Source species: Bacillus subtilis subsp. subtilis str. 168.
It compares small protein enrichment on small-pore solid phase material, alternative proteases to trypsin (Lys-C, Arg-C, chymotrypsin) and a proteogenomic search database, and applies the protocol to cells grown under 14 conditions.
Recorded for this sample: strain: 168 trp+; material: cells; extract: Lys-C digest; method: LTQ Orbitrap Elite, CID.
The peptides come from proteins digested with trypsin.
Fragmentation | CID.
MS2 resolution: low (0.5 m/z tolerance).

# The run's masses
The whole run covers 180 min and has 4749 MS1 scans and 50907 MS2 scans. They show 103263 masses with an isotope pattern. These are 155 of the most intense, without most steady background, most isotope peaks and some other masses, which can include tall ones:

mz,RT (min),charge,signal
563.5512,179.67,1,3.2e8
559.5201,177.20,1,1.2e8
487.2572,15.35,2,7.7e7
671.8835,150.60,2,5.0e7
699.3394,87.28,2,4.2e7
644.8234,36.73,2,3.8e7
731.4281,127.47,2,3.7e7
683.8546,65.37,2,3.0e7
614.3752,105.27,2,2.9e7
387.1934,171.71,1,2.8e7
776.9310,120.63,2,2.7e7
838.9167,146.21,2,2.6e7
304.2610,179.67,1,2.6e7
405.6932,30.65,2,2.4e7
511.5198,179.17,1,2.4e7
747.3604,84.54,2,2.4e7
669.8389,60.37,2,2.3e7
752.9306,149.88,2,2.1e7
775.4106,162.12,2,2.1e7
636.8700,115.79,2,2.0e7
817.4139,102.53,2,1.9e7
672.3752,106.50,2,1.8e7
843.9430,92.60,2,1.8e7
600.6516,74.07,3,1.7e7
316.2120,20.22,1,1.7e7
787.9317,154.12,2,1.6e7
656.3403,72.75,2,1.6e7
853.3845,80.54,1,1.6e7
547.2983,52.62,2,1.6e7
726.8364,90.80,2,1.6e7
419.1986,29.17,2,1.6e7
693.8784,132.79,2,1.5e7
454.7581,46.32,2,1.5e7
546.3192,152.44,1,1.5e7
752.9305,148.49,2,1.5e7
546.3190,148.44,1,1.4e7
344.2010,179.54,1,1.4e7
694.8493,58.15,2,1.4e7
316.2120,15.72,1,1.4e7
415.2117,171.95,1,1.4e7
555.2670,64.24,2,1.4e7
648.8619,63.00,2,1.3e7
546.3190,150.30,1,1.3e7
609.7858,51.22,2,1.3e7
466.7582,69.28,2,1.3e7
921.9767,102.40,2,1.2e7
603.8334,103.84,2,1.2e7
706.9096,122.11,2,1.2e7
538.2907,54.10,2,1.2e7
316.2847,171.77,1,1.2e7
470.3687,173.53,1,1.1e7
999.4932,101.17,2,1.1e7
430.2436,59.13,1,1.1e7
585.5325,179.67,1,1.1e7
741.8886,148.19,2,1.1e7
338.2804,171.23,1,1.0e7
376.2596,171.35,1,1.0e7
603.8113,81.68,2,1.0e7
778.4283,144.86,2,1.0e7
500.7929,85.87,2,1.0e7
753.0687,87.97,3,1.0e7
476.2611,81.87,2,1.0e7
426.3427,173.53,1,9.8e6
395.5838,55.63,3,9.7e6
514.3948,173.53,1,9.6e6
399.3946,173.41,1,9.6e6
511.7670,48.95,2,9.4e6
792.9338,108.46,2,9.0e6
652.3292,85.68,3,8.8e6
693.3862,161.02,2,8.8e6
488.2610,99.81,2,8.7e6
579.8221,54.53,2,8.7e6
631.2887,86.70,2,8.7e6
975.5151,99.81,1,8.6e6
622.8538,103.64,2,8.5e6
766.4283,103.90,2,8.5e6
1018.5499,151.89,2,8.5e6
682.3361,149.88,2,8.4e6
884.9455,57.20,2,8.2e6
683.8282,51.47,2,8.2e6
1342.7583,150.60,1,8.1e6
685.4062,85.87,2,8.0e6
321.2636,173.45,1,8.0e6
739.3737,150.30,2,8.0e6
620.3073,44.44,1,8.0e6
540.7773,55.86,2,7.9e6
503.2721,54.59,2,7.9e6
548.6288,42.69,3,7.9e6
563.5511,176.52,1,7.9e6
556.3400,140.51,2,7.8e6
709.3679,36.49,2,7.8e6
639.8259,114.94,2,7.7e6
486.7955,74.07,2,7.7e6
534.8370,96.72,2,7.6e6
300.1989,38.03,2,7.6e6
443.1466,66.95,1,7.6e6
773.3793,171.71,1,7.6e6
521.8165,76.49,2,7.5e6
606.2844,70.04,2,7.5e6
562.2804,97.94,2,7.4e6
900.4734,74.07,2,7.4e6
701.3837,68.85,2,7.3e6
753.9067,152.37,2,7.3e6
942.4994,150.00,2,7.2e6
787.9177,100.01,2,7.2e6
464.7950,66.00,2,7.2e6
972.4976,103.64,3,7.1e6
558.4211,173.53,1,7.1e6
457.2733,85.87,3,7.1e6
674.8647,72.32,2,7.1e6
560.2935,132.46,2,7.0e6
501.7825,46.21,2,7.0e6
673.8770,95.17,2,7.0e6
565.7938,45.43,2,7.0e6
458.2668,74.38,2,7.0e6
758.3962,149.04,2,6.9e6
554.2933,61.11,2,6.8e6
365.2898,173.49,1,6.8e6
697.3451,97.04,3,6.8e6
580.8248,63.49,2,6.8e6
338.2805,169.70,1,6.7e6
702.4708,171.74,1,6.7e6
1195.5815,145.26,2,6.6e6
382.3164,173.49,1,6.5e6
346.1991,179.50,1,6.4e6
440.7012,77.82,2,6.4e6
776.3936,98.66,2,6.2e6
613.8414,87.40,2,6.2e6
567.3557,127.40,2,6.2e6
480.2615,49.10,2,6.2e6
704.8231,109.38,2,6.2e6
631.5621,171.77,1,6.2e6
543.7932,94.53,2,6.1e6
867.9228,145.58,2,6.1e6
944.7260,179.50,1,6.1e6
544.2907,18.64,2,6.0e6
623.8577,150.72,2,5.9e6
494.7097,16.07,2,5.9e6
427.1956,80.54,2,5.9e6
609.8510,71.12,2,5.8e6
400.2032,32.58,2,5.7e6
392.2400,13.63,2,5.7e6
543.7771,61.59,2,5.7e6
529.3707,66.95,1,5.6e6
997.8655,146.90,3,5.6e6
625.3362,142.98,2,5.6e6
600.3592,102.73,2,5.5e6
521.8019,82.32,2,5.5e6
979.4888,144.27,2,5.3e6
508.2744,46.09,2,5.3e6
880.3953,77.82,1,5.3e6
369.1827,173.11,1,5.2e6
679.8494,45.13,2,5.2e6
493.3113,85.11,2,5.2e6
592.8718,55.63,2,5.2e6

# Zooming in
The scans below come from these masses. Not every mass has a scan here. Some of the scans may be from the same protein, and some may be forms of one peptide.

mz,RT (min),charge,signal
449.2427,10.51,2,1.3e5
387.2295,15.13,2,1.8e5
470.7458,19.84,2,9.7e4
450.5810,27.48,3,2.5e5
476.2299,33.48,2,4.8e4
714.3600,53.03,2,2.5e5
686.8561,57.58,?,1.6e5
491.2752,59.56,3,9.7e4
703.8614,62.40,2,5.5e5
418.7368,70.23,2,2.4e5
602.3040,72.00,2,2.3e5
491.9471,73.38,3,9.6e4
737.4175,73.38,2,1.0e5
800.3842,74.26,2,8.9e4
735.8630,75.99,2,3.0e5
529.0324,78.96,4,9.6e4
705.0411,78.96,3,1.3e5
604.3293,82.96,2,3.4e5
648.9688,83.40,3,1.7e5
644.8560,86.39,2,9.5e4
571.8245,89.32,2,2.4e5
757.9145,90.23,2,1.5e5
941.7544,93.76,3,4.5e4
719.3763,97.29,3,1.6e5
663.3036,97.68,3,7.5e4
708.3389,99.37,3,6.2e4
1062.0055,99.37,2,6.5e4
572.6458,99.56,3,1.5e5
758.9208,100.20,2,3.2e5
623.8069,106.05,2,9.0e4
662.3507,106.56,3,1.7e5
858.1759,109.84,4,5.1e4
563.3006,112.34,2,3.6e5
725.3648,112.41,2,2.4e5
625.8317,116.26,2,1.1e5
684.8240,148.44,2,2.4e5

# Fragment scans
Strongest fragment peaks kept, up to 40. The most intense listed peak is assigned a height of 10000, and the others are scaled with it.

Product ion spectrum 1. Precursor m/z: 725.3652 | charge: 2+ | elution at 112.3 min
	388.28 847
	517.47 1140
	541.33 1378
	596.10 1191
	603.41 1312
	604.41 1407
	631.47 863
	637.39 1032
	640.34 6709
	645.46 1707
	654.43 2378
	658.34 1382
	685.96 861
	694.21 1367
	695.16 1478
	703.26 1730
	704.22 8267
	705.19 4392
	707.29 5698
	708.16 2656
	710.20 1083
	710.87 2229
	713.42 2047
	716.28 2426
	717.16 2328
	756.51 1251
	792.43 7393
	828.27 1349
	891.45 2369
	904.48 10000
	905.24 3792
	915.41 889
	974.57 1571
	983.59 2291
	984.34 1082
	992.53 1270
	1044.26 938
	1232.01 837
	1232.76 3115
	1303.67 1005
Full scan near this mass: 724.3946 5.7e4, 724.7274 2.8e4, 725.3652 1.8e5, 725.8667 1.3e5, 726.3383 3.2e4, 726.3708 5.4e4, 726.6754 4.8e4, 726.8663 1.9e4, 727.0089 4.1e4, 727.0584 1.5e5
Assignments: 792.43: y8, 640.34: b5-H2O, 1232.76: b11, 716.28: parent-H2O++, 654.43: y12++, 891.45: y9, 974.57: y10-H2O, 604.41: y6, 658.34: b5, 541.33: b4-H2O, 828.27: b7-H2O, 992.53: y10, 517.47: y5, 1303.67: b12, 915.41: b8-H2O, 388.28: y4
Best hit: [Carbamyl]-VWETVSTSEGIAK (fairly high)

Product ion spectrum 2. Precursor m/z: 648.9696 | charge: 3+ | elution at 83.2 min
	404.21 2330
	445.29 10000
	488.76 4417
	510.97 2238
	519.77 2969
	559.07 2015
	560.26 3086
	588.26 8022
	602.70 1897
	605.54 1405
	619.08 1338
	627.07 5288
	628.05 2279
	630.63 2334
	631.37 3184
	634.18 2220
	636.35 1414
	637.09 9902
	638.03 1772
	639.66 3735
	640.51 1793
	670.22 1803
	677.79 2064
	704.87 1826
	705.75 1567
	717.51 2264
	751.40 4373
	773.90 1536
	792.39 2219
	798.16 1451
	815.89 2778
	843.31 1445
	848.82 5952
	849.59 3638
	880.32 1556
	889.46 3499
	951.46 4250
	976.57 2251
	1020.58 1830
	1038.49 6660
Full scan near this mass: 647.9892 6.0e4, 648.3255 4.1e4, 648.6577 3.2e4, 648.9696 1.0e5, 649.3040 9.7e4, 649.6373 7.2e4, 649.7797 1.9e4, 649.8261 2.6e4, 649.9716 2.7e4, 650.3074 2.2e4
Assignments: 445.29: y8++, 588.26: y5, 1038.49: b9-H2O, 488.76: y9++, 751.40: y13++, 951.46: b8-H2O, 889.46: y8, 519.77: b9-H2O++, 815.89: y14++, 404.21: y3, 976.57: y9, 792.39: y7, 677.79: y12++, 880.32: y15++
Best hit: EGQEFHLQSPFGPSPC[Carbamidomethyl]K (high)

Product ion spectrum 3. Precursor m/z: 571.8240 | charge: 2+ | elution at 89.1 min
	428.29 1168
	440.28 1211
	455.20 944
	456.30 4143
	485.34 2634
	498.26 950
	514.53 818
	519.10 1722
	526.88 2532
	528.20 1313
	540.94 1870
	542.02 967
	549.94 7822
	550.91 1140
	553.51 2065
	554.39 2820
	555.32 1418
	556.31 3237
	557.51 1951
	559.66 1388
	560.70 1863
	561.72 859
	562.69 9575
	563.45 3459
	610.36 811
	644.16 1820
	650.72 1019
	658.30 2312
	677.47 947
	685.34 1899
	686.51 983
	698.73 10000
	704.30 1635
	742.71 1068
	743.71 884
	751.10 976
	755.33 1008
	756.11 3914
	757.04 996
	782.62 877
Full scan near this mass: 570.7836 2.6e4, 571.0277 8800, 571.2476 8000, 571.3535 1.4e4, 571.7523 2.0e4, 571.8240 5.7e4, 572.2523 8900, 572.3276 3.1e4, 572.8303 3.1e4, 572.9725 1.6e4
Assignments: 562.69: parent-H2O++, 556.31: y5, 485.34: y4, 658.30: b6, 685.34: y6, 440.28: b4-H2O, 755.33: b7, 686.51: y6 isotope
Best hit: [Carbamyl]-SITLEAPIQK (very low)

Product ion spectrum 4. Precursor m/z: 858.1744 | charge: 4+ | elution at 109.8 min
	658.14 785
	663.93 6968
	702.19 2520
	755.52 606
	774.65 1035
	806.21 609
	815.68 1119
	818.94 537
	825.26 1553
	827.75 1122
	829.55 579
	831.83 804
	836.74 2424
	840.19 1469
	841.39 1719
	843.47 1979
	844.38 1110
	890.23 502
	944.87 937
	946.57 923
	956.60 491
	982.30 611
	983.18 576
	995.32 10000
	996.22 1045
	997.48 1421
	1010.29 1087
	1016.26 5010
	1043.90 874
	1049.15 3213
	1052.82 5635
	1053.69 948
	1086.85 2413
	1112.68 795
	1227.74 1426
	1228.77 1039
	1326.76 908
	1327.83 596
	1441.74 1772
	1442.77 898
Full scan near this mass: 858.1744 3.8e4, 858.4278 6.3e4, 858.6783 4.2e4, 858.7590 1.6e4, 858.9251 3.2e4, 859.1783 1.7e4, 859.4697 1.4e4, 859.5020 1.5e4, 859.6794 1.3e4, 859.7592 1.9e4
Assignments: 995.32: y17++, 663.93: b11++ or y17+++, 1052.82: y18++, 1016.26: y26+++, 1049.15: y27+++, 702.19: y18+++, 1086.85: y28+++, 1441.74: b12, 825.26: y14++, 1227.74: b10, 997.48: b8, 1228.77: b10 isotope, 774.65: y13++, 944.87: y24+++, 946.57: y16++, 1326.76: b11, 1442.77: b12 isotope, 1112.68: b9, 982.30: y25+++, 755.52: b6, 1327.83: b11 isotope
Best hit: [Carbamyl]-ELVTLRLEDDVDPNETTGQHLKPAEFYEK (medium)

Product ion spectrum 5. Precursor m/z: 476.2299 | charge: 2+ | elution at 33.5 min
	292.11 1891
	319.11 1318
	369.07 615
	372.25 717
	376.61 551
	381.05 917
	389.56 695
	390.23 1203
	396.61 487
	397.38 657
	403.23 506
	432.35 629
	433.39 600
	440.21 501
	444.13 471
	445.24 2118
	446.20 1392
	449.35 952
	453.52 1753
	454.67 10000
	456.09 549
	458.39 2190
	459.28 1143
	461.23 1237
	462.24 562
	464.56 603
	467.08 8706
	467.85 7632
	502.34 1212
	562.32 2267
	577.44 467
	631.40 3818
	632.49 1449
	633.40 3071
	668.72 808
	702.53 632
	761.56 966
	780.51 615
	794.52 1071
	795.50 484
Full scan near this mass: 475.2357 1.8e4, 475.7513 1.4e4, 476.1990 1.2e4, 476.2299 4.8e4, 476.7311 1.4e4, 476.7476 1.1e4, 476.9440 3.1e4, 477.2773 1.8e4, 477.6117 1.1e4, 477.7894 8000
Assignments: 467.08: parent-H2O++, 633.40: y6, 562.32: y5, 319.11: b2, 390.23: b3, 761.56: y7, 372.25: b3-H2O
Best hit: [Carbamyl]-FQAGQETK (very low)

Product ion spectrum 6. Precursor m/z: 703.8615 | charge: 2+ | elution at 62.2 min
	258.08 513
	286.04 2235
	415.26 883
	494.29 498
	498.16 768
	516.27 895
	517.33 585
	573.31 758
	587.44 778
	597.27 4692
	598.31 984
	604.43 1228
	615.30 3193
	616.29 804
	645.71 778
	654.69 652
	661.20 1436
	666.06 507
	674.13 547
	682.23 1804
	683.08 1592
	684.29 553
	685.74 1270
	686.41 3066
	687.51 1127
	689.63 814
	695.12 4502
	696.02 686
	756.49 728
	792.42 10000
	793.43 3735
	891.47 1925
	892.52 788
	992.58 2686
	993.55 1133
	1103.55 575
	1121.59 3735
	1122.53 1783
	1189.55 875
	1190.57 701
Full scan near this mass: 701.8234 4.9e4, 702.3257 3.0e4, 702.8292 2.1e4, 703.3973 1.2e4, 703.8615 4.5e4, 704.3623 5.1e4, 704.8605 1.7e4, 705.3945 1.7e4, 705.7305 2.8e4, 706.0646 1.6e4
Against scan 1, the neutral mass is about 43.01 Da lighter. Shared peaks include that scan's y5, y6, y8, y9 and y10. Moved by the same mass: that scan's b5 to 615.30, b11 to 1189.55.
Assignments: 792.42: y8, 597.27: b5-H2O, 695.12: parent-H2O++, 793.43: y8 isotope, 1121.59: y11, 615.30: b5, 992.58: y10, 286.04: b2, 891.47: y9, 1122.53: y11 isotope, 604.43: y6, 993.55: y10 isotope, 598.31: b5-H2O isotope, 516.27: b4, 415.26: b3, 1189.55: b11, 616.29: b5 isotope, 892.52: y9 isotope, 498.16: b4-H2O, 1190.57: b11 isotope, 517.33: y5, 1103.55: y11-H2O, 258.08: a2
Best hit: VWETVSTSEGIAK (high)

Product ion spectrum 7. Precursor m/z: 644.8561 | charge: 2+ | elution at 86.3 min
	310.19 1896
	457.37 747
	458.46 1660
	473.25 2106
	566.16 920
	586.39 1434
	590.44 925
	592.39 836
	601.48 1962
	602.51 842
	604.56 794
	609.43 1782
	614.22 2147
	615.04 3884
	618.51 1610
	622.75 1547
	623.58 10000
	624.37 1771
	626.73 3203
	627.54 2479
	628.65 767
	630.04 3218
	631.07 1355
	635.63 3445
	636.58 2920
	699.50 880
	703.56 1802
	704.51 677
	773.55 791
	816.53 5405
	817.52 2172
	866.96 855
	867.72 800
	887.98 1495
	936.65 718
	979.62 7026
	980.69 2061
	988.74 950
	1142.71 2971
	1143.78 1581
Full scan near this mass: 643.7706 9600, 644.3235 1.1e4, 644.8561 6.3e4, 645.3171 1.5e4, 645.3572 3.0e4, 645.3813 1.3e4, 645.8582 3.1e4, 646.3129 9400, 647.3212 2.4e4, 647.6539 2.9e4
Assignments: 979.62: b7, 816.53: b6, 635.63: parent-H2O++, 1142.71: b8, 817.52: b6 isotope, 473.25: b3-H2O or y3, 980.69: b7 isotope, 310.19: y2, 703.56: b5, 1143.78: b8 isotope, 586.39: y4, 590.44: b4, 699.50: y5, 936.65: y7-H2O, 704.51: b5 isotope
Best hit: [Carbamyl]-QYRVLLYYK (medium)

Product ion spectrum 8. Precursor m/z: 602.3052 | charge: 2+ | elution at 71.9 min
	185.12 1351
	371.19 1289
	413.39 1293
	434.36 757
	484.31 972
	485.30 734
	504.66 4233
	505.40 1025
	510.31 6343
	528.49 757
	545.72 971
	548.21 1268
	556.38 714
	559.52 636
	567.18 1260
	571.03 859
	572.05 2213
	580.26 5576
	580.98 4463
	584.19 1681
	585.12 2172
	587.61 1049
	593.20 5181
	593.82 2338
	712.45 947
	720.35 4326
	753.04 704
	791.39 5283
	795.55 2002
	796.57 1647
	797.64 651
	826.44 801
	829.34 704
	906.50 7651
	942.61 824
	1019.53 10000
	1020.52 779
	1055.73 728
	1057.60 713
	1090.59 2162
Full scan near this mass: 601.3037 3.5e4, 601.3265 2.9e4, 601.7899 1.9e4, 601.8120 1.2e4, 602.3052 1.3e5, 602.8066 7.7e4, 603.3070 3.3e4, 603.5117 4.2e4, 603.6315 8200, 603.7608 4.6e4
Assignments: 1019.53: y9, 906.50: y8, 510.31: y9++, 791.39: y7, 593.20: parent-H2O++, 720.35: y6, 1090.59: y10, 185.12: b2, 413.39: b4, 548.21: y4, 484.31: b5, 545.72: y10++, 1020.52: y9 isotope, 434.36: y3, 1057.60: b10
Best hit: IALDADGNWTK (high)

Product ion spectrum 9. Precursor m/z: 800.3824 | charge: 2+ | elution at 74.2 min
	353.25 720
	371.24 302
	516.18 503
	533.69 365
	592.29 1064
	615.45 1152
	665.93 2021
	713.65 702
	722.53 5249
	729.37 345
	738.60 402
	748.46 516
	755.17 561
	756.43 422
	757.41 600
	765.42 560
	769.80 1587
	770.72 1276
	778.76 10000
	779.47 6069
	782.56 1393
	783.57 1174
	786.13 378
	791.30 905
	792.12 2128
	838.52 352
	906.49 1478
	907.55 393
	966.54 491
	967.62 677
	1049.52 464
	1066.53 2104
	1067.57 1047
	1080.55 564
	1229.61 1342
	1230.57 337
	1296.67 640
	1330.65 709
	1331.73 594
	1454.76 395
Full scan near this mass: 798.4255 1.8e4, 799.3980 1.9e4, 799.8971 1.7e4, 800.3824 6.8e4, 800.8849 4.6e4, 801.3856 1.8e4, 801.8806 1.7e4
Assignments: 722.53: y12++, 1066.53: y9, 665.93: y11++, 906.49: y8, 1229.61: y10, 615.45: y10++, 592.29: y4, 1067.57: y9 isotope, 791.30: parent-H2O++, 353.25: b3-H2O, 1330.65: y11, 1296.67: a11, 1331.73: y11 isotope, 748.46: y6, 516.18: b4-H2O, 1049.52: y9-NH3, 907.55: y8 isotope, 533.69: y9++, 1230.57: y10 isotope, 371.24: b3
Best hit: [Carbamyl]-ILTYC[Carbamidomethyl]TGGVRC[Carbamidomethyl]EK (fairly high)

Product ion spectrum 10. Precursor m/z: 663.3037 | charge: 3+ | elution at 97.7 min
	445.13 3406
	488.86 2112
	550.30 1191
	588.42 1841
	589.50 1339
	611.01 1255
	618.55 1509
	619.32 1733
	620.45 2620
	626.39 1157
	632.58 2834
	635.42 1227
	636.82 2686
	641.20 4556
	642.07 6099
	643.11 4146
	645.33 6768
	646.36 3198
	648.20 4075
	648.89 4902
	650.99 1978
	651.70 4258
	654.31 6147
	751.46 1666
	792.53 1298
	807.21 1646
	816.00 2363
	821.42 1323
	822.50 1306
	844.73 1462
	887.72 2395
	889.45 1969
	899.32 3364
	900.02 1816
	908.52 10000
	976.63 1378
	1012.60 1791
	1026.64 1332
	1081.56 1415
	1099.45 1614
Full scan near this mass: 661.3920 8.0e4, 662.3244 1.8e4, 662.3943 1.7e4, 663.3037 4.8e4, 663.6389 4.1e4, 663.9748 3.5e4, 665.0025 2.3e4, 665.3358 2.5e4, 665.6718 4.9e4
Against scan 2, this peptide measures about 43.00 Da heavier. Shared peaks include that scan's y5, y7, y8, y8++, y9, y9++, y13++ and y14++.
Assignments: 908.52: y16++, 645.33: y6, 445.13: y8++, 646.36: y6 isotope, 816.00: y14++, 488.86: y9++, 889.45: y8, 588.42: y5, 1012.60: b8, 751.46: y13++, 1099.45: b9, 1081.56: b9-H2O, 976.63: y9, 792.53: y7, 550.30: b9++
Best hit: [Carbamyl]-EGQEFHLQSPFGPSPC[Carbamidomethyl]K (medium)

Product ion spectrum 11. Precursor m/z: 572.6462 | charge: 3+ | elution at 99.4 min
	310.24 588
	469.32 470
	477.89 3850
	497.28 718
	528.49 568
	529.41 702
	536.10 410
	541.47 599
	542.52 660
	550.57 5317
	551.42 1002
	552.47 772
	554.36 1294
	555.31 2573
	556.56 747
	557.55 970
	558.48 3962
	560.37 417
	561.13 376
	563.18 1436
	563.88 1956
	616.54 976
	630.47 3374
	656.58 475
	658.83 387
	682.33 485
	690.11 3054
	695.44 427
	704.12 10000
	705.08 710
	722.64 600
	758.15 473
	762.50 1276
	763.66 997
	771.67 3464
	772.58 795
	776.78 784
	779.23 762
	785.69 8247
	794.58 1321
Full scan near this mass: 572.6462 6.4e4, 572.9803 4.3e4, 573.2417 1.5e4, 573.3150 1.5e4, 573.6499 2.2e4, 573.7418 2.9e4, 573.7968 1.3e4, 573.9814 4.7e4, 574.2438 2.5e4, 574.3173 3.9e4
Assignments: 704.12: b12++, 785.69: b13++, 477.89: b8++, 630.47: b11++, 762.50: y6, 310.24: y2
Best hit: [Carbamyl]-VLRARLSDASFFYK (very low)

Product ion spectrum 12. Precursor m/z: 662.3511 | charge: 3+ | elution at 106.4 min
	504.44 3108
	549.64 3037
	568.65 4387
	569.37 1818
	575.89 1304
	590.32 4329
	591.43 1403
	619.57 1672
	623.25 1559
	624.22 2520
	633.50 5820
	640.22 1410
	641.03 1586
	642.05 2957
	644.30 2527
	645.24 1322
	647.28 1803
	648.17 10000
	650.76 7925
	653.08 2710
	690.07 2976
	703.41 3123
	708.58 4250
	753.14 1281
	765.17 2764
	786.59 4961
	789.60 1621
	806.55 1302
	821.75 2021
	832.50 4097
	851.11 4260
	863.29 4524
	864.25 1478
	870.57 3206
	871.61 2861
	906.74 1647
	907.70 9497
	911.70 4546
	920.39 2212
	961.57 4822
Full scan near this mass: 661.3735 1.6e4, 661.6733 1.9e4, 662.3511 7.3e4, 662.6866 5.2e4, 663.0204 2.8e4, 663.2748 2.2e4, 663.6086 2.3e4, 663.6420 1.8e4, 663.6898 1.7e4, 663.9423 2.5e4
Assignments: 907.70: y16++, 786.59: y14++, 961.57: y9, 590.32: y6, 851.11: y15++, 832.50: y8, 703.41: y7, 549.64: y10++, 642.05: b10++, 920.39: b16++, 623.25: y11++ or b5-H2O, 591.43: y6 isotope
Best hit: [Carbamyl]-KLENIVFHEELGSLADK (low); else K[Carbamyl]LENIVFHEELGSLADK (very low)

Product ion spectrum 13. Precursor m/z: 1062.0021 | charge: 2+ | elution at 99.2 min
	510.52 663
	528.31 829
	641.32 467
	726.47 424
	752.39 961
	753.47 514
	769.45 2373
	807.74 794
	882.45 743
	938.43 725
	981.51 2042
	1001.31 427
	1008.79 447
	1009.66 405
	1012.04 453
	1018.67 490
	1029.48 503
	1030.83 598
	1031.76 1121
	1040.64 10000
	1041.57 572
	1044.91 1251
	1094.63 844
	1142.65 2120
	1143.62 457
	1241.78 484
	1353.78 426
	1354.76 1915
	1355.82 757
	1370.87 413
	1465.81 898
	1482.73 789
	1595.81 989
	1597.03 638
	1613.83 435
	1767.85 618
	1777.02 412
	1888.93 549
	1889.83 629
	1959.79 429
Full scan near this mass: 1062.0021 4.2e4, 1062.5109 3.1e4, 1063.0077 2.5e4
Assignments: 769.45: b7, 1142.65: y9, 981.51: b9, 1354.76: y11, 1595.81: y13, 752.39: b7-NH3, 1465.81: y12-NH3, 1094.63: b10, 528.31: b5, 1482.73: y12, 1355.82: y11 isotope, 882.45: y7, 1889.83: b16-NH3 isotope, 1767.85: y15, 1888.93: b16-NH3, 1029.48: y8, 1241.78: b11, 641.32: b6, 1143.62: y9 isotope, 1012.04: y17++, 1613.83: b14, 1959.79: b17-NH3, 1353.78: b12-NH3, 1370.87: b12, 1777.02: b15
Best hit: [Carbamyl]-GVRGDIQPDLFENEYEAK (fairly high)

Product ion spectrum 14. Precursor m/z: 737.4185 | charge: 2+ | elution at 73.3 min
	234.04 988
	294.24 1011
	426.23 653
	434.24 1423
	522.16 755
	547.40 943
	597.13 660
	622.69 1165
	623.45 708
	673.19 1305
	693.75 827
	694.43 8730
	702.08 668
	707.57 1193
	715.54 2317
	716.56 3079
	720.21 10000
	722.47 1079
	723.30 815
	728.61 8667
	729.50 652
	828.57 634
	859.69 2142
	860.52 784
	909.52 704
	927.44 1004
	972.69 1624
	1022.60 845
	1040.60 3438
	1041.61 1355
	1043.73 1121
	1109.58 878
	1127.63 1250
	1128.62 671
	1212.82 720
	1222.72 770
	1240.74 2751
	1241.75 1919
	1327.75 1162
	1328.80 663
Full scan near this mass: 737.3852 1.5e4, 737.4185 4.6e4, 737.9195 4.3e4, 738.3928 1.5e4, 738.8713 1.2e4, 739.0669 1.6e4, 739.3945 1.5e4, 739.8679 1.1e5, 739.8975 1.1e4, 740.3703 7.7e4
Assignments: 728.61: parent-H2O++, 1040.60: b10, 1240.74: b12, 859.69: y8, 1241.75: b12 isotope, 972.69: y9, 434.24: y4, 1041.61: b10 isotope, 673.19: y13++, 1127.63: b11, 622.69: y12++, 1327.75: b13, 1043.73: y10, 927.44: b9, 234.04: y2, 547.40: y5, 1109.58: b11-H2O, 1022.60: b10-H2O, 860.52: y8 isotope, 1222.72: b12-H2O, 1212.82: a12, 909.52: b9-H2O, 1128.62: b11 isotope, 1328.80: b13 isotope, 828.57: b8
Best hit: ETAEALGRVISISK (high)

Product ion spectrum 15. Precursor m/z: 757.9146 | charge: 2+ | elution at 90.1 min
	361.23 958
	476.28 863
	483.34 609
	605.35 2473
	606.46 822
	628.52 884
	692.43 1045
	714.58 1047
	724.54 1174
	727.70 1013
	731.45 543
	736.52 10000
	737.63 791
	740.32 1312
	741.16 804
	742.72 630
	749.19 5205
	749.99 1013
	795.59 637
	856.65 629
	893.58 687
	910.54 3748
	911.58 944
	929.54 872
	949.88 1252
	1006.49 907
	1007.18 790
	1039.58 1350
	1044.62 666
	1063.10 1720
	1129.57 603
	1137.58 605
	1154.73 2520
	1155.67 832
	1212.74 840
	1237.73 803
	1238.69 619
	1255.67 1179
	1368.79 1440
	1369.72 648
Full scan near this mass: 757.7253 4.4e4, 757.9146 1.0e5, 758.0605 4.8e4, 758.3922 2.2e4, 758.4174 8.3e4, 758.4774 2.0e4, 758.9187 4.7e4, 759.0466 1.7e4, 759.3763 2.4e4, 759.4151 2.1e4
Assignments: 749.19: parent-H2O++, 910.54: b8, 1154.73: b10, 605.35: y5, 1368.79: b12, 1039.58: b9, 1255.67: b11, 724.54: b6, 361.23: y3, 911.58: b8 isotope, 628.52: b11++, 476.28: y4, 1155.67: b10 isotope, 606.46: y5 isotope, 1237.73: b11-H2O, 893.58: b8-NH3, 1369.72: b12 isotope, 795.59: b7, 483.34: b4, 1137.58: b10-NH3
Best hit: [Carbamyl]-LAVRLQADEDTLK (medium)

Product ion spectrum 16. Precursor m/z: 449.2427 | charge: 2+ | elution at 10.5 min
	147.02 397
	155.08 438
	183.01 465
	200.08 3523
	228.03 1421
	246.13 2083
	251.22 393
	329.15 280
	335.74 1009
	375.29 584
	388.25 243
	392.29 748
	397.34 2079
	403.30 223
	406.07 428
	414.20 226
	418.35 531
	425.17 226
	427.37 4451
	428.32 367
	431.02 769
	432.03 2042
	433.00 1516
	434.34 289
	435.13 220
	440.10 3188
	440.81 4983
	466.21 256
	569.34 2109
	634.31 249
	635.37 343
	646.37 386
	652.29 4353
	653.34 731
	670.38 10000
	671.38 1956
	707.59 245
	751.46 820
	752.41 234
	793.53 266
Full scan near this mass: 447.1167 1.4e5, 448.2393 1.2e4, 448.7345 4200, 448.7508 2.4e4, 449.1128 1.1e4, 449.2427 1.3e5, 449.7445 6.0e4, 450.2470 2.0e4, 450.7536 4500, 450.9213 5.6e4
Assignments: 670.38: y6, 652.29: b6, 200.08: a2, 440.10: parent-H2O++, 569.34: y5, 246.13: y2, 432.03: y4, 671.38: y6 isotope, 228.03: b2, 335.74: y6++, 751.46: b7, 392.29: y7++, 375.29: y3, 147.02: y1, 635.37: b6-NH3, 329.15: b3, 466.21: b4, 634.31: b6-H2O, 752.41: b7 isotope, 414.20: y4-H2O
Best hit: NITHGEVK (high)

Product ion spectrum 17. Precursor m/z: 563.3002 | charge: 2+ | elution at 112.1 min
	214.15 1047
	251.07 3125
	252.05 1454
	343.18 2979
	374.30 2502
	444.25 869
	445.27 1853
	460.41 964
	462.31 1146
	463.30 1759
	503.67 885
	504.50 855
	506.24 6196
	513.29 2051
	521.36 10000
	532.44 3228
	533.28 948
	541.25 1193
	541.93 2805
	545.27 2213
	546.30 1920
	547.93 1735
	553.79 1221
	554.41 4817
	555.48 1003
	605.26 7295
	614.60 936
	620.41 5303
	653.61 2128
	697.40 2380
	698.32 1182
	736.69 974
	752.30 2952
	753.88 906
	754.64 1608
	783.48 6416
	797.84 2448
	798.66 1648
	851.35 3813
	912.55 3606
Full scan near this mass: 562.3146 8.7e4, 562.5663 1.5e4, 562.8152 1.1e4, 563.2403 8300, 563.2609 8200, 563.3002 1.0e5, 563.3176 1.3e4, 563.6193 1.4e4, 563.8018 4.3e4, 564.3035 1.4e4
Assignments: 521.36: y4, 605.26: b5, 783.48: y6, 506.24: b4, 620.41: y5, 554.41: parent-H2O++, 851.35: b7, 912.55: y7, 343.18: b3, 752.30: b6, 374.30: y3, 513.29: y8++, 214.15: b2
Best hit: [Carbamyl]-GIEYVFVQK (fairly high)

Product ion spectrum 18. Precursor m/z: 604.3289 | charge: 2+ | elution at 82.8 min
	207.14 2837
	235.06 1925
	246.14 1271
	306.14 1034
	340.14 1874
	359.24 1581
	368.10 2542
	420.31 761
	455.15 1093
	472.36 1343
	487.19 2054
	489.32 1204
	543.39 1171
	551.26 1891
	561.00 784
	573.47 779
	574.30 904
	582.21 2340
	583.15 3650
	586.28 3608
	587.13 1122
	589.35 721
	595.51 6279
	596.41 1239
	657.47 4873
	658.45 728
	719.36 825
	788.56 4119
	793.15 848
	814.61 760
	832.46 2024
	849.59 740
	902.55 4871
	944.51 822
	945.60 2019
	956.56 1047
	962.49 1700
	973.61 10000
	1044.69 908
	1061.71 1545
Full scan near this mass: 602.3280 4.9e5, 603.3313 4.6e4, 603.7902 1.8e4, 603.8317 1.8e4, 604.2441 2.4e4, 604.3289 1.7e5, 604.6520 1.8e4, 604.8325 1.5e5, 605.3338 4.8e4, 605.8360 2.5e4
Assignments: 973.61: y9, 595.51: parent-H2O++, 657.47: y6, 902.55: y8, 788.56: y7, 207.14: a2, 832.46: b8-NH3, 235.06: b2, 551.26: b5, 962.49: b9, 359.24: y3, 1061.71: b10, 472.36: y4, 246.14: y2, 543.39: y5, 956.56: y9-NH3, 306.14: b3, 719.36: b7-NH3, 944.51: b9-H2O, 561.00: y10++, 420.31: b4, 849.59: b8, 658.45: y6 isotope
Best hit: SFANMNALIVK (high)

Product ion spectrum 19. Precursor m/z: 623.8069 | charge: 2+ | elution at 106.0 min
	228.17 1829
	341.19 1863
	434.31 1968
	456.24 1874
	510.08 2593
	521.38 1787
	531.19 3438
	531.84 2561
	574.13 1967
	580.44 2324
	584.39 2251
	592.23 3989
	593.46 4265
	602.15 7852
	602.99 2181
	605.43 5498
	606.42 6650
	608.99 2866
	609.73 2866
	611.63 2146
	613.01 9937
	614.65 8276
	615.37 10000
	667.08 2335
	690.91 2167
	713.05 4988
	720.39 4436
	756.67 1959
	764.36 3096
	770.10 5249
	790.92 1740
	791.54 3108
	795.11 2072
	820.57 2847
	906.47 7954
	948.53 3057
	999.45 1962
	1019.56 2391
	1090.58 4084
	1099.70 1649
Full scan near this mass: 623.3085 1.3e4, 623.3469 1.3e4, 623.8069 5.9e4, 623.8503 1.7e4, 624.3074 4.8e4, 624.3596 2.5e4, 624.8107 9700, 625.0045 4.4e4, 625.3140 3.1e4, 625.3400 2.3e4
Relative to scan 8, this peptide measures about 43.00 Da heavier. Shared peaks include that scan's y3, y6, y7, y8, y9 and y10. Shifted by that mass: scan 8's b2 to 228.17, b4 to 456.24.
Assignments: 614.65: parent-H2O++, 906.47: y8, 605.43: y5, 720.39: y6, 1090.58: y10, 791.54: y7, 1019.56: y9, 434.31: y3, 999.45: b9, 456.24: b4, 341.19: b3, 228.17: b2
Best hit: [Carbamyl]-IALDADGNWTK (fairly high)

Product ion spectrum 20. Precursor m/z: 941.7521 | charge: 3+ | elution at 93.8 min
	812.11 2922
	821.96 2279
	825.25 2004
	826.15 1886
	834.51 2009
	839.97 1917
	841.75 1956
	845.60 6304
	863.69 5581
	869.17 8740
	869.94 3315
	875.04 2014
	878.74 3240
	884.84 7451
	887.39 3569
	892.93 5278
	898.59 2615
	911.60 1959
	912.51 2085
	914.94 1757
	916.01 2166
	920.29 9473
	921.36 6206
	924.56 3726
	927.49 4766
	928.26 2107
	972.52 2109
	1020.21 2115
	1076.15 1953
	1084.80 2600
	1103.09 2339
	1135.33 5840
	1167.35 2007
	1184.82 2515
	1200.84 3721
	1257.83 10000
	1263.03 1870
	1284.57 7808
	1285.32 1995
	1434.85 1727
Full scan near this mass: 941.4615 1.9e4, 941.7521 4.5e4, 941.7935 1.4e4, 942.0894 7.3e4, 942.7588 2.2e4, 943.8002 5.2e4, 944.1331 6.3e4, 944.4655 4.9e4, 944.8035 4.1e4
Assignments: 1257.83: y23++, 884.84: y24+++, 845.60: b22+++, 1135.33: y21++, 892.93: b24+++, 1200.84: y22++, 1084.80: y20++, 821.96: b21+++, 1020.21: y19++, 972.52: y9, 834.51: b14++, 825.25: y8-H2O or b14-H2O++, 841.75: y16++
Best hit: [Carbamyl]-EHNMTEEEVNARLAAIETEDHAAAE (very low)

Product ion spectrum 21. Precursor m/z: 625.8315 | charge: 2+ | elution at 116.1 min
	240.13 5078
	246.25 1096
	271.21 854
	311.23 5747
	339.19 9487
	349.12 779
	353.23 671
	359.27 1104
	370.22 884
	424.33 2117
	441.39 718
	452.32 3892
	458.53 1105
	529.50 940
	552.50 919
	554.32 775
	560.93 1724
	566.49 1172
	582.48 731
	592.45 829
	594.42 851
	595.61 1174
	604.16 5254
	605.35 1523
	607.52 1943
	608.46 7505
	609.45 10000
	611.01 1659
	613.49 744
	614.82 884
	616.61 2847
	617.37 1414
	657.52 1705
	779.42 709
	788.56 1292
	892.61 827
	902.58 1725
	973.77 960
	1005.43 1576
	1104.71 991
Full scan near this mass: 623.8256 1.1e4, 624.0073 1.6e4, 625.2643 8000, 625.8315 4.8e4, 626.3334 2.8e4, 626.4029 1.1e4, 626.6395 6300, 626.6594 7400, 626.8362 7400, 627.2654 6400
Compared with scan 18, the neutral mass is about 43.01 Da heavier. The peaks in common include that scan's y2, y3, y6, y7, y8, y9 and y10++. Shifted by that mass: that scan's b3 to 349.12, b5 to 594.42, b8 to 892.61, b9 to 1005.43, b10 to 1104.71.
Assignments: 902.58: y8, 560.93: y10++, 657.52: y6, 1005.43: b9, 788.56: y7, 359.27: y3, 246.25: y2, 1104.71: b10, 973.77: y9, 594.42: b5, 892.61: b8, 349.12: b3, 779.42: b7
Best hit: [Carbamyl]-SFANMNALIVK (fairly high)

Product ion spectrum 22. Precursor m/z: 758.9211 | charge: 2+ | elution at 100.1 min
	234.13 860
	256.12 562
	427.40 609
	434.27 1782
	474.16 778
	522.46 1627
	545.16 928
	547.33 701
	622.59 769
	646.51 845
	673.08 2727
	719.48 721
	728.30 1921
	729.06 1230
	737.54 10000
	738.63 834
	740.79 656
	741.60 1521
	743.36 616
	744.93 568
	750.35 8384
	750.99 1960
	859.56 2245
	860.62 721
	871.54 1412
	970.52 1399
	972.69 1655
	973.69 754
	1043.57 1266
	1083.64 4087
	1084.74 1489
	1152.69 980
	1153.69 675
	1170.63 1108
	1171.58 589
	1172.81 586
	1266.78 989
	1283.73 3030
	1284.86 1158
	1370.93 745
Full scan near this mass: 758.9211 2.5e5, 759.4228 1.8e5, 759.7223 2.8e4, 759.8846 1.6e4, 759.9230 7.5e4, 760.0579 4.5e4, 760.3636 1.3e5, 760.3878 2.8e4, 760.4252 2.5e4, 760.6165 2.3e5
Compared with scan 14, this peptide measures about 43.01 Da heavier. Recurring here: that scan's y2, y4, y5, y8, y9, y10, y12++ and y13++. Shifted by that mass: that scan's b8 to 871.54, b9 to 970.52, b10 to 1083.64, b11 to 1170.63, b12 to 1283.73.
Assignments: 750.35: parent-H2O++, 1083.64: b10, 1283.73: b12, 673.08: y13++, 859.56: y8, 434.27: y4, 972.69: y9, 522.46: y10++, 1084.74: b10 isotope, 871.54: b8, 970.52: b9, 1043.57: y10, 1284.86: b12 isotope, 1170.63: b11, 1266.78: b12-NH3, 1152.69: b11-H2O, 545.16: b5, 234.13: y2, 646.51: y6, 474.16: b4, 622.59: y12++, 973.69: y9 isotope, 1370.93: b13, 860.62: y8 isotope, 547.33: y5, 1171.58: b11 isotope, 256.12: b2-H2O
Best hit: [Carbamyl]-ETAEALGRVISISK (fairly high)

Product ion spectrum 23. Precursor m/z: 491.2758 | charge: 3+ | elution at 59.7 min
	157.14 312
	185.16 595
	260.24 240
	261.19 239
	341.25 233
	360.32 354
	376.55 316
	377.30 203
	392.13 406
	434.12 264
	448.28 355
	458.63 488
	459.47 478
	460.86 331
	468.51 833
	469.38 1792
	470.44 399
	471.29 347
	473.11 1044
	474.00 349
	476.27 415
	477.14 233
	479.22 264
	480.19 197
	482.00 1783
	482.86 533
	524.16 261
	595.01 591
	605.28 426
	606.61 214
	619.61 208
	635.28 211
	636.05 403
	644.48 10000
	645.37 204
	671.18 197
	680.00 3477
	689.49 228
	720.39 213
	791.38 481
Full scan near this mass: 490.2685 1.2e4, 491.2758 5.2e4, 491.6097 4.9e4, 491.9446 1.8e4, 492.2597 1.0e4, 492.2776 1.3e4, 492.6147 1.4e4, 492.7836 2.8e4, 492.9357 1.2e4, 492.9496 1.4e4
Assignments: 644.48: y11++, 680.00: y12++, 185.16: b2, 595.01: y10++, 791.38: y7, 605.28: y5, 476.27: y4, 157.14: a2, 260.24: y2, 341.25: b6++, 720.39: y6
Best hit: LAVRLQADEDTLK (high)

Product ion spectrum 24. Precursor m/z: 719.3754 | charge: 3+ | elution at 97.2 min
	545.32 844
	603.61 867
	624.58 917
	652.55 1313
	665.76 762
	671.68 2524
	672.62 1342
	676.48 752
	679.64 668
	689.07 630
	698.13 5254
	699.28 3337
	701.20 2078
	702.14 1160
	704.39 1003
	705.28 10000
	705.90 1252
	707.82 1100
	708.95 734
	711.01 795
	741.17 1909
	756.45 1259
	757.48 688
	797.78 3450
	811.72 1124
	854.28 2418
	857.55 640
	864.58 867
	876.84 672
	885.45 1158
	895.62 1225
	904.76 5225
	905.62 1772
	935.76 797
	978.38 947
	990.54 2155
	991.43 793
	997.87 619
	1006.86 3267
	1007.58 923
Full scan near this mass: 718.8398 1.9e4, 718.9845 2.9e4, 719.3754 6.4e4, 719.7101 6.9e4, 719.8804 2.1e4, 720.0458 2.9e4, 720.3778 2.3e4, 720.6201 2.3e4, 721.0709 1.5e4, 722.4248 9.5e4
Assignments: 904.76: y16++, 797.78: y14++, 1006.86: y18++, 854.28: y15++, 701.20: b12++, 741.17: y13++, 652.55: y17+++, 756.45: y7, 885.45: y8, 978.38: y17++, 603.61: y16+++, 545.32: y5, 676.48: b6, 757.48: y7 isotope
Best hit: [Carbamyl]-TGFTLIHSGWKEPNEVIGK (medium)

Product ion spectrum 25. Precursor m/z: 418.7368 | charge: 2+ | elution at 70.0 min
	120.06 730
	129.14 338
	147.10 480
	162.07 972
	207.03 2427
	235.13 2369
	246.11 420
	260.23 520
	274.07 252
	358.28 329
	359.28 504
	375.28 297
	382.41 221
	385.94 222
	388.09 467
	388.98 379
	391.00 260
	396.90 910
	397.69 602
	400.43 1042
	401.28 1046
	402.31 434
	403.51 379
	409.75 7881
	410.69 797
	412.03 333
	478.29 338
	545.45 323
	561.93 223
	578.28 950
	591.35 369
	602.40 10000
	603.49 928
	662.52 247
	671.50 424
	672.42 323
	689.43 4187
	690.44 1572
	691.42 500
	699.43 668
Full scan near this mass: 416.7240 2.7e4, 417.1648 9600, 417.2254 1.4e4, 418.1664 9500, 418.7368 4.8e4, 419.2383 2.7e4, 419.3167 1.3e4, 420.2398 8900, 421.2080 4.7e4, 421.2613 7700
Assignments: 602.40: y5, 409.75: parent-H2O++, 689.43: y6, 207.03: a2, 235.13: b2, 603.49: y5 isotope, 359.28: y3, 147.10: y1, 671.50: y6-H2O, 246.11: y2, 591.35: b5, 478.29: b4, 129.14: y1-H2O, 545.45: y4, 274.07: b3-H2O
Best hit: FSGWLVK (high)

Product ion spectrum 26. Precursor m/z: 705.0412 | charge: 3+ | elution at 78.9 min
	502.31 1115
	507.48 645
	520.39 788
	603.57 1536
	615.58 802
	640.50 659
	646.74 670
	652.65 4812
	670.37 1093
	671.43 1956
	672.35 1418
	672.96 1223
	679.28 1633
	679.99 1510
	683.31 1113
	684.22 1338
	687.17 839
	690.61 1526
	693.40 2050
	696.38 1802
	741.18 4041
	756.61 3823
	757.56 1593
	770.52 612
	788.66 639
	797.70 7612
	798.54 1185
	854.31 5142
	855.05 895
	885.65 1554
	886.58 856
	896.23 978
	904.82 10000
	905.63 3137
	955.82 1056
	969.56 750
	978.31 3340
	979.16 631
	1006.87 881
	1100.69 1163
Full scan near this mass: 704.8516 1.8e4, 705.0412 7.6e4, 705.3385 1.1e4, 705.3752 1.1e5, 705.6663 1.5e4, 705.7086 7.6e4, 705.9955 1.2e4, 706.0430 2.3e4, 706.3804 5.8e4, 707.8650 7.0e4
Assignments: 904.82: y16++, 797.70: y14++, 854.31: y15++, 652.65: y17+++, 741.18: y13++, 756.61: y7, 978.31: y17++, 757.56: y7 isotope, 885.65: y8, 603.57: y16+++, 1100.69: b10, 502.31: b5-H2O, 955.82: b17++, 1006.87: y18++, 886.58: y8 isotope, 520.39: b5, 507.48: y9++, 788.66: y14-H2O++, 770.52: b7
Best hit: TGFTLIHSGWKEPNEVIGK (high)

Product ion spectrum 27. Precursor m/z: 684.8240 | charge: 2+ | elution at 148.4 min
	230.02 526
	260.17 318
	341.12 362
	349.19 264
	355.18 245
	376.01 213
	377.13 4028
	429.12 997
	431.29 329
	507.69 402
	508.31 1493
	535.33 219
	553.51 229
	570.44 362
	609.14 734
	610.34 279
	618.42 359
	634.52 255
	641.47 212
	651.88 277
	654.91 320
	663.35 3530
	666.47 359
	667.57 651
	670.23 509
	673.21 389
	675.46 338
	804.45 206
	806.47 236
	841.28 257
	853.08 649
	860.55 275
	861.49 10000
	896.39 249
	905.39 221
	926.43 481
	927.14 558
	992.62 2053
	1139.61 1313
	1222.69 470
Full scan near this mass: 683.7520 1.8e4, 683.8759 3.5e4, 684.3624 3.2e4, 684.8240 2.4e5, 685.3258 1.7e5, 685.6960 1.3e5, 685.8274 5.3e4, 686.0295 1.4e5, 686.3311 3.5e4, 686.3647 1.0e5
Assignments: 861.49: y7, 377.13: b2, 992.62: y8, 508.31: b3, 1139.61: y9, 230.02: b1, 1222.69: b9, 570.44: y9++, 431.29: y7++, 260.17: y2, 349.19: a2, 806.47: a6, 535.33: y4
Best hit: [Carbamyl]-WFMPNDFQLK (fairly high)

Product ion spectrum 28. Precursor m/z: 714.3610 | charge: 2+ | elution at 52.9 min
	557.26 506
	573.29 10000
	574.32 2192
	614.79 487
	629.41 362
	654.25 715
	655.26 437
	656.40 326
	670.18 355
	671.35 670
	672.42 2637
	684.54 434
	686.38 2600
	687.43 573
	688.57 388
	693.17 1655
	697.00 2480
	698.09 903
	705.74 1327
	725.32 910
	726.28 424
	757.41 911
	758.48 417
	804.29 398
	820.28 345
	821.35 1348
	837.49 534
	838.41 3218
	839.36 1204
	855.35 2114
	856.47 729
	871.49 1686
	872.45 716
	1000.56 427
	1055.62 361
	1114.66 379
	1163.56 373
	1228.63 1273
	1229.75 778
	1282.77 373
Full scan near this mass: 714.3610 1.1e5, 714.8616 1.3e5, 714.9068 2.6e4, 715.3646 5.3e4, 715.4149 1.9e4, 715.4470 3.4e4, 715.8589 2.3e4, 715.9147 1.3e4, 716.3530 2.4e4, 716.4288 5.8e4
Assignments: 573.29: y5, 838.41: b8-NH3, 686.38: y6, 574.32: y5 isotope, 855.35: b8, 871.49: y8, 1228.63: y11, 839.36: b8-NH3 isotope, 757.41: y7, 725.32: b7-NH3, 1229.75: y11 isotope, 856.47: b8 isotope, 872.45: y8 isotope, 654.25: b6-NH3, 671.35: b6, 687.43: y6 isotope, 837.49: b8-H2O, 557.26: b5, 614.79: y11++, 1000.56: y9, 726.28: b7-NH3 isotope, 758.48: y7 isotope, 1114.66: y10, 1163.56: b11-NH3
Best hit: AQNNENALPDITK (high)

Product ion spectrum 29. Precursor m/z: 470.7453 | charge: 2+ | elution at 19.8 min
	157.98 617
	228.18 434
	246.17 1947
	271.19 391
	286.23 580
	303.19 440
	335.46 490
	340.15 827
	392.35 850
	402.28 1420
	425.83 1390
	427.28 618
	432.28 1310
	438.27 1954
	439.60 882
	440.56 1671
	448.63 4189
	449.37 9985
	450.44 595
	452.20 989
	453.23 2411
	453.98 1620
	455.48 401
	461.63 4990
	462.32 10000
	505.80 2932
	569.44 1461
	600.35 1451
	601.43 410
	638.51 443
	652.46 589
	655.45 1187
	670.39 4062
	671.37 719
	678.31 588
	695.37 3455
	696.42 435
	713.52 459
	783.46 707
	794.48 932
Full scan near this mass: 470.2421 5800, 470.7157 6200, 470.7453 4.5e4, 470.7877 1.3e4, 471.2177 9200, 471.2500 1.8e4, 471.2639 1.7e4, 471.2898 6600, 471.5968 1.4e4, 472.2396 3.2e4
Compared with scan 16, the neutral mass is about 43.01 Da heavier. Shared peaks include that scan's y2, y4, y5, y6 and y7++. Shifted by that mass: scan 16's b2 to 271.19, b6 to 695.37, b7 to 794.48.
Assignments: 461.63: parent-H2O++, 670.39: y6, 695.37: b6, 246.17: y2, 569.44: y5, 432.28: y4, 794.48: b7, 392.35: y7++, 671.37: y6 isotope, 783.46: y7, 157.98: b1, 652.46: y6-H2O, 678.31: b6-NH3, 696.42: b6 isotope, 228.18: y2-H2O, 271.19: b2
Best hit: [Carbamyl]-NITHGEVK (fairly high)

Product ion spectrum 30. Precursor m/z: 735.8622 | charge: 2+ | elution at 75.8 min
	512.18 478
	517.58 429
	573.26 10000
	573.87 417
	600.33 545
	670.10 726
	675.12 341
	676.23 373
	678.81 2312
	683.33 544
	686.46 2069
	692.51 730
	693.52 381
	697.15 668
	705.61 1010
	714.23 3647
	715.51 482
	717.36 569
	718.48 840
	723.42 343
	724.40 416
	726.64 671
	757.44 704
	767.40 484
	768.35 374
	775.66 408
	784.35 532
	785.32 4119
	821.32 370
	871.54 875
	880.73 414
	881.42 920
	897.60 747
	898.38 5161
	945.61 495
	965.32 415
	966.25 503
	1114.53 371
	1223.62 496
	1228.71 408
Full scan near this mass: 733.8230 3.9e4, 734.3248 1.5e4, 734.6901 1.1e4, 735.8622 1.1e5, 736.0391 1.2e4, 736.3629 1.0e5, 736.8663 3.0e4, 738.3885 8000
Relative to scan 28, the neutral mass is about 43.00 Da heavier. Recurring here: scan 28's y5, y6, y7, y8, y10 and y11. Moved by the same mass: scan 28's b5 to 600.33, b6 to 714.23, b8 to 898.38.
Assignments: 573.26: y5, 898.38: b8, 785.32: b7, 714.23: b6, 678.81: y12++, 686.46: y6, 881.42: b8-NH3, 871.54: y8, 757.44: y7, 697.15: b6-NH3, 600.33: b5, 1223.62: b11, 767.40: b7-H2O, 1228.71: y11, 1114.53: y10
Best hit: [Carbamyl]-AQNNENALPDITK (fairly high)

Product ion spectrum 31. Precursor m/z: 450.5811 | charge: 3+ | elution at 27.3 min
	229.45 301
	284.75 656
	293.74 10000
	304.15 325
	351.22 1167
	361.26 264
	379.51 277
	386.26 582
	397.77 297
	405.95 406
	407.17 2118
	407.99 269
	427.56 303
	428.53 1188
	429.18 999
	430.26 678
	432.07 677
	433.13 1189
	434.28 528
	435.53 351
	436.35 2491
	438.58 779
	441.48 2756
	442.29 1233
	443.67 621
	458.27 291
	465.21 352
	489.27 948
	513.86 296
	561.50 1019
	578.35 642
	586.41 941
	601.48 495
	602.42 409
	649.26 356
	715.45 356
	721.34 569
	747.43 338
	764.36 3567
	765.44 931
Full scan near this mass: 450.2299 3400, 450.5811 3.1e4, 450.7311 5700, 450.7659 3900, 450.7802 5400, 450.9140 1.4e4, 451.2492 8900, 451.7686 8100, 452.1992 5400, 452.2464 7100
Assignments: 293.74: y5++, 764.36: b7, 351.22: y6++, 561.50: y10++, 489.27: y4, 586.41: y5, 765.44: b7 isotope, 578.35: b5, 649.26: b6, 465.21: b4
Best hit: [Carbamyl]-GQHVIADPSVRK (fairly high)

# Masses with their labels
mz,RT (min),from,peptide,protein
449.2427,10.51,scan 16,NITHGEVK,glyS
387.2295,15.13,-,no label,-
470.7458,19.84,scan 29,[Carbamyl]-NITHGEVK,glyS
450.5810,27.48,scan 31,[Carbamyl]-GQHVIADPSVRK,glyS
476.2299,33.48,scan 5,[Carbamyl]-FQAGQETK (only a guess),"glyS, if the peptide is right"
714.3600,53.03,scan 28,AQNNENALPDITK,yndB
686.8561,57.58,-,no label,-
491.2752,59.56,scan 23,LAVRLQADEDTLK,glyS
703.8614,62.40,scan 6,VWETVSTSEGIAK,yndB
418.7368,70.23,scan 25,FSGWLVK,trhO
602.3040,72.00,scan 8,IALDADGNWTK,glyS
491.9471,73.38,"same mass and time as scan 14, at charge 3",ETAEALGRVISISK,glyS
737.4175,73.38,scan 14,ETAEALGRVISISK,glyS
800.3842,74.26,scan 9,[Carbamyl]-ILTYC[Carbamidomethyl]TGGVRC[Carbamidomethyl]EK,trhO
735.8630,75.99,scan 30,[Carbamyl]-AQNNENALPDITK,yndB
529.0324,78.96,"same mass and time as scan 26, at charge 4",TGFTLIHSGWKEPNEVIGK,yndB
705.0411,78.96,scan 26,TGFTLIHSGWKEPNEVIGK,yndB
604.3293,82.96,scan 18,SFANMNALIVK,glyS
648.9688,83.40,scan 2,EGQEFHLQSPFGPSPC[Carbamidomethyl]K,yndB
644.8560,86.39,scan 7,[Carbamyl]-QYRVLLYYK (uncertain),"trhO, if the peptide is right"
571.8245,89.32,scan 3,[Carbamyl]-SITLEAPIQK (only a guess),"yndB, if the peptide is right"
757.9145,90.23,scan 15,[Carbamyl]-LAVRLQADEDTLK (uncertain),"glyS, if the peptide is right"
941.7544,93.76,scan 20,[Carbamyl]-EHNMTEEEVNARLAAIETEDHAAAE (only a guess),"trhO, if the peptide is right"
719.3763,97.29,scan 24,[Carbamyl]-TGFTLIHSGWKEPNEVIGK (uncertain),"yndB, if the peptide is right"
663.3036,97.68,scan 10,[Carbamyl]-EGQEFHLQSPFGPSPC[Carbamidomethyl]K (uncertain),"yndB, if the peptide is right"
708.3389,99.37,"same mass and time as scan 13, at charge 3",[Carbamyl]-GVRGDIQPDLFENEYEAK,glyS
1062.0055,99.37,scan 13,[Carbamyl]-GVRGDIQPDLFENEYEAK,glyS
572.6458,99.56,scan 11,[Carbamyl]-VLRARLSDASFFYK (only a guess),"glyS, if the peptide is right"
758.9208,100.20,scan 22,[Carbamyl]-ETAEALGRVISISK,glyS
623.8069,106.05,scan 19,[Carbamyl]-IALDADGNWTK,glyS
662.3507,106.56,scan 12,[Carbamyl]-KLENIVFHEELGSLADK (site uncertain),glyS
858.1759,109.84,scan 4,[Carbamyl]-ELVTLRLEDDVDPNETTGQHLKPAEFYEK (uncertain),"trhO, if the peptide is right"
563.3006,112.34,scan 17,[Carbamyl]-GIEYVFVQK,glyS
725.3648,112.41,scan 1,[Carbamyl]-VWETVSTSEGIAK,yndB
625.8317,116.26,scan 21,[Carbamyl]-SFANMNALIVK,glyS
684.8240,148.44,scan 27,[Carbamyl]-WFMPNDFQLK,yndB

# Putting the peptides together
- Scans 1, 2, 6, 26, 27, 28 and 30: 5 peptides of Uncharacterized protein YndB (yndB, O31806). These scans cover residues 2-14, 25-64 and 96-114 of its 144 residues. Scans 3, 10 and 24 may belong here too.
- Scans 8, 12, 13, 14, 16, 17, 18, 19, 21, 22, 23, 29 and 31: 9 peptides of Glycine--tRNA ligase beta subunit (glyS, P54381). These scans cover residues 39-46, 79-89, 112-120, 209-220, 345-361, 372-384, 569-582, 584-601 and 669-679 of its 679 residues. Scans 5, 11 and 15 may belong here too.
- Scans 9 and 25: 2 peptides of tRNA uridine(34) hydroxylase (trhO, O31457). These scans cover residues 175-194 of its 322 residues. Scans 4, 7 and 20 may belong here too.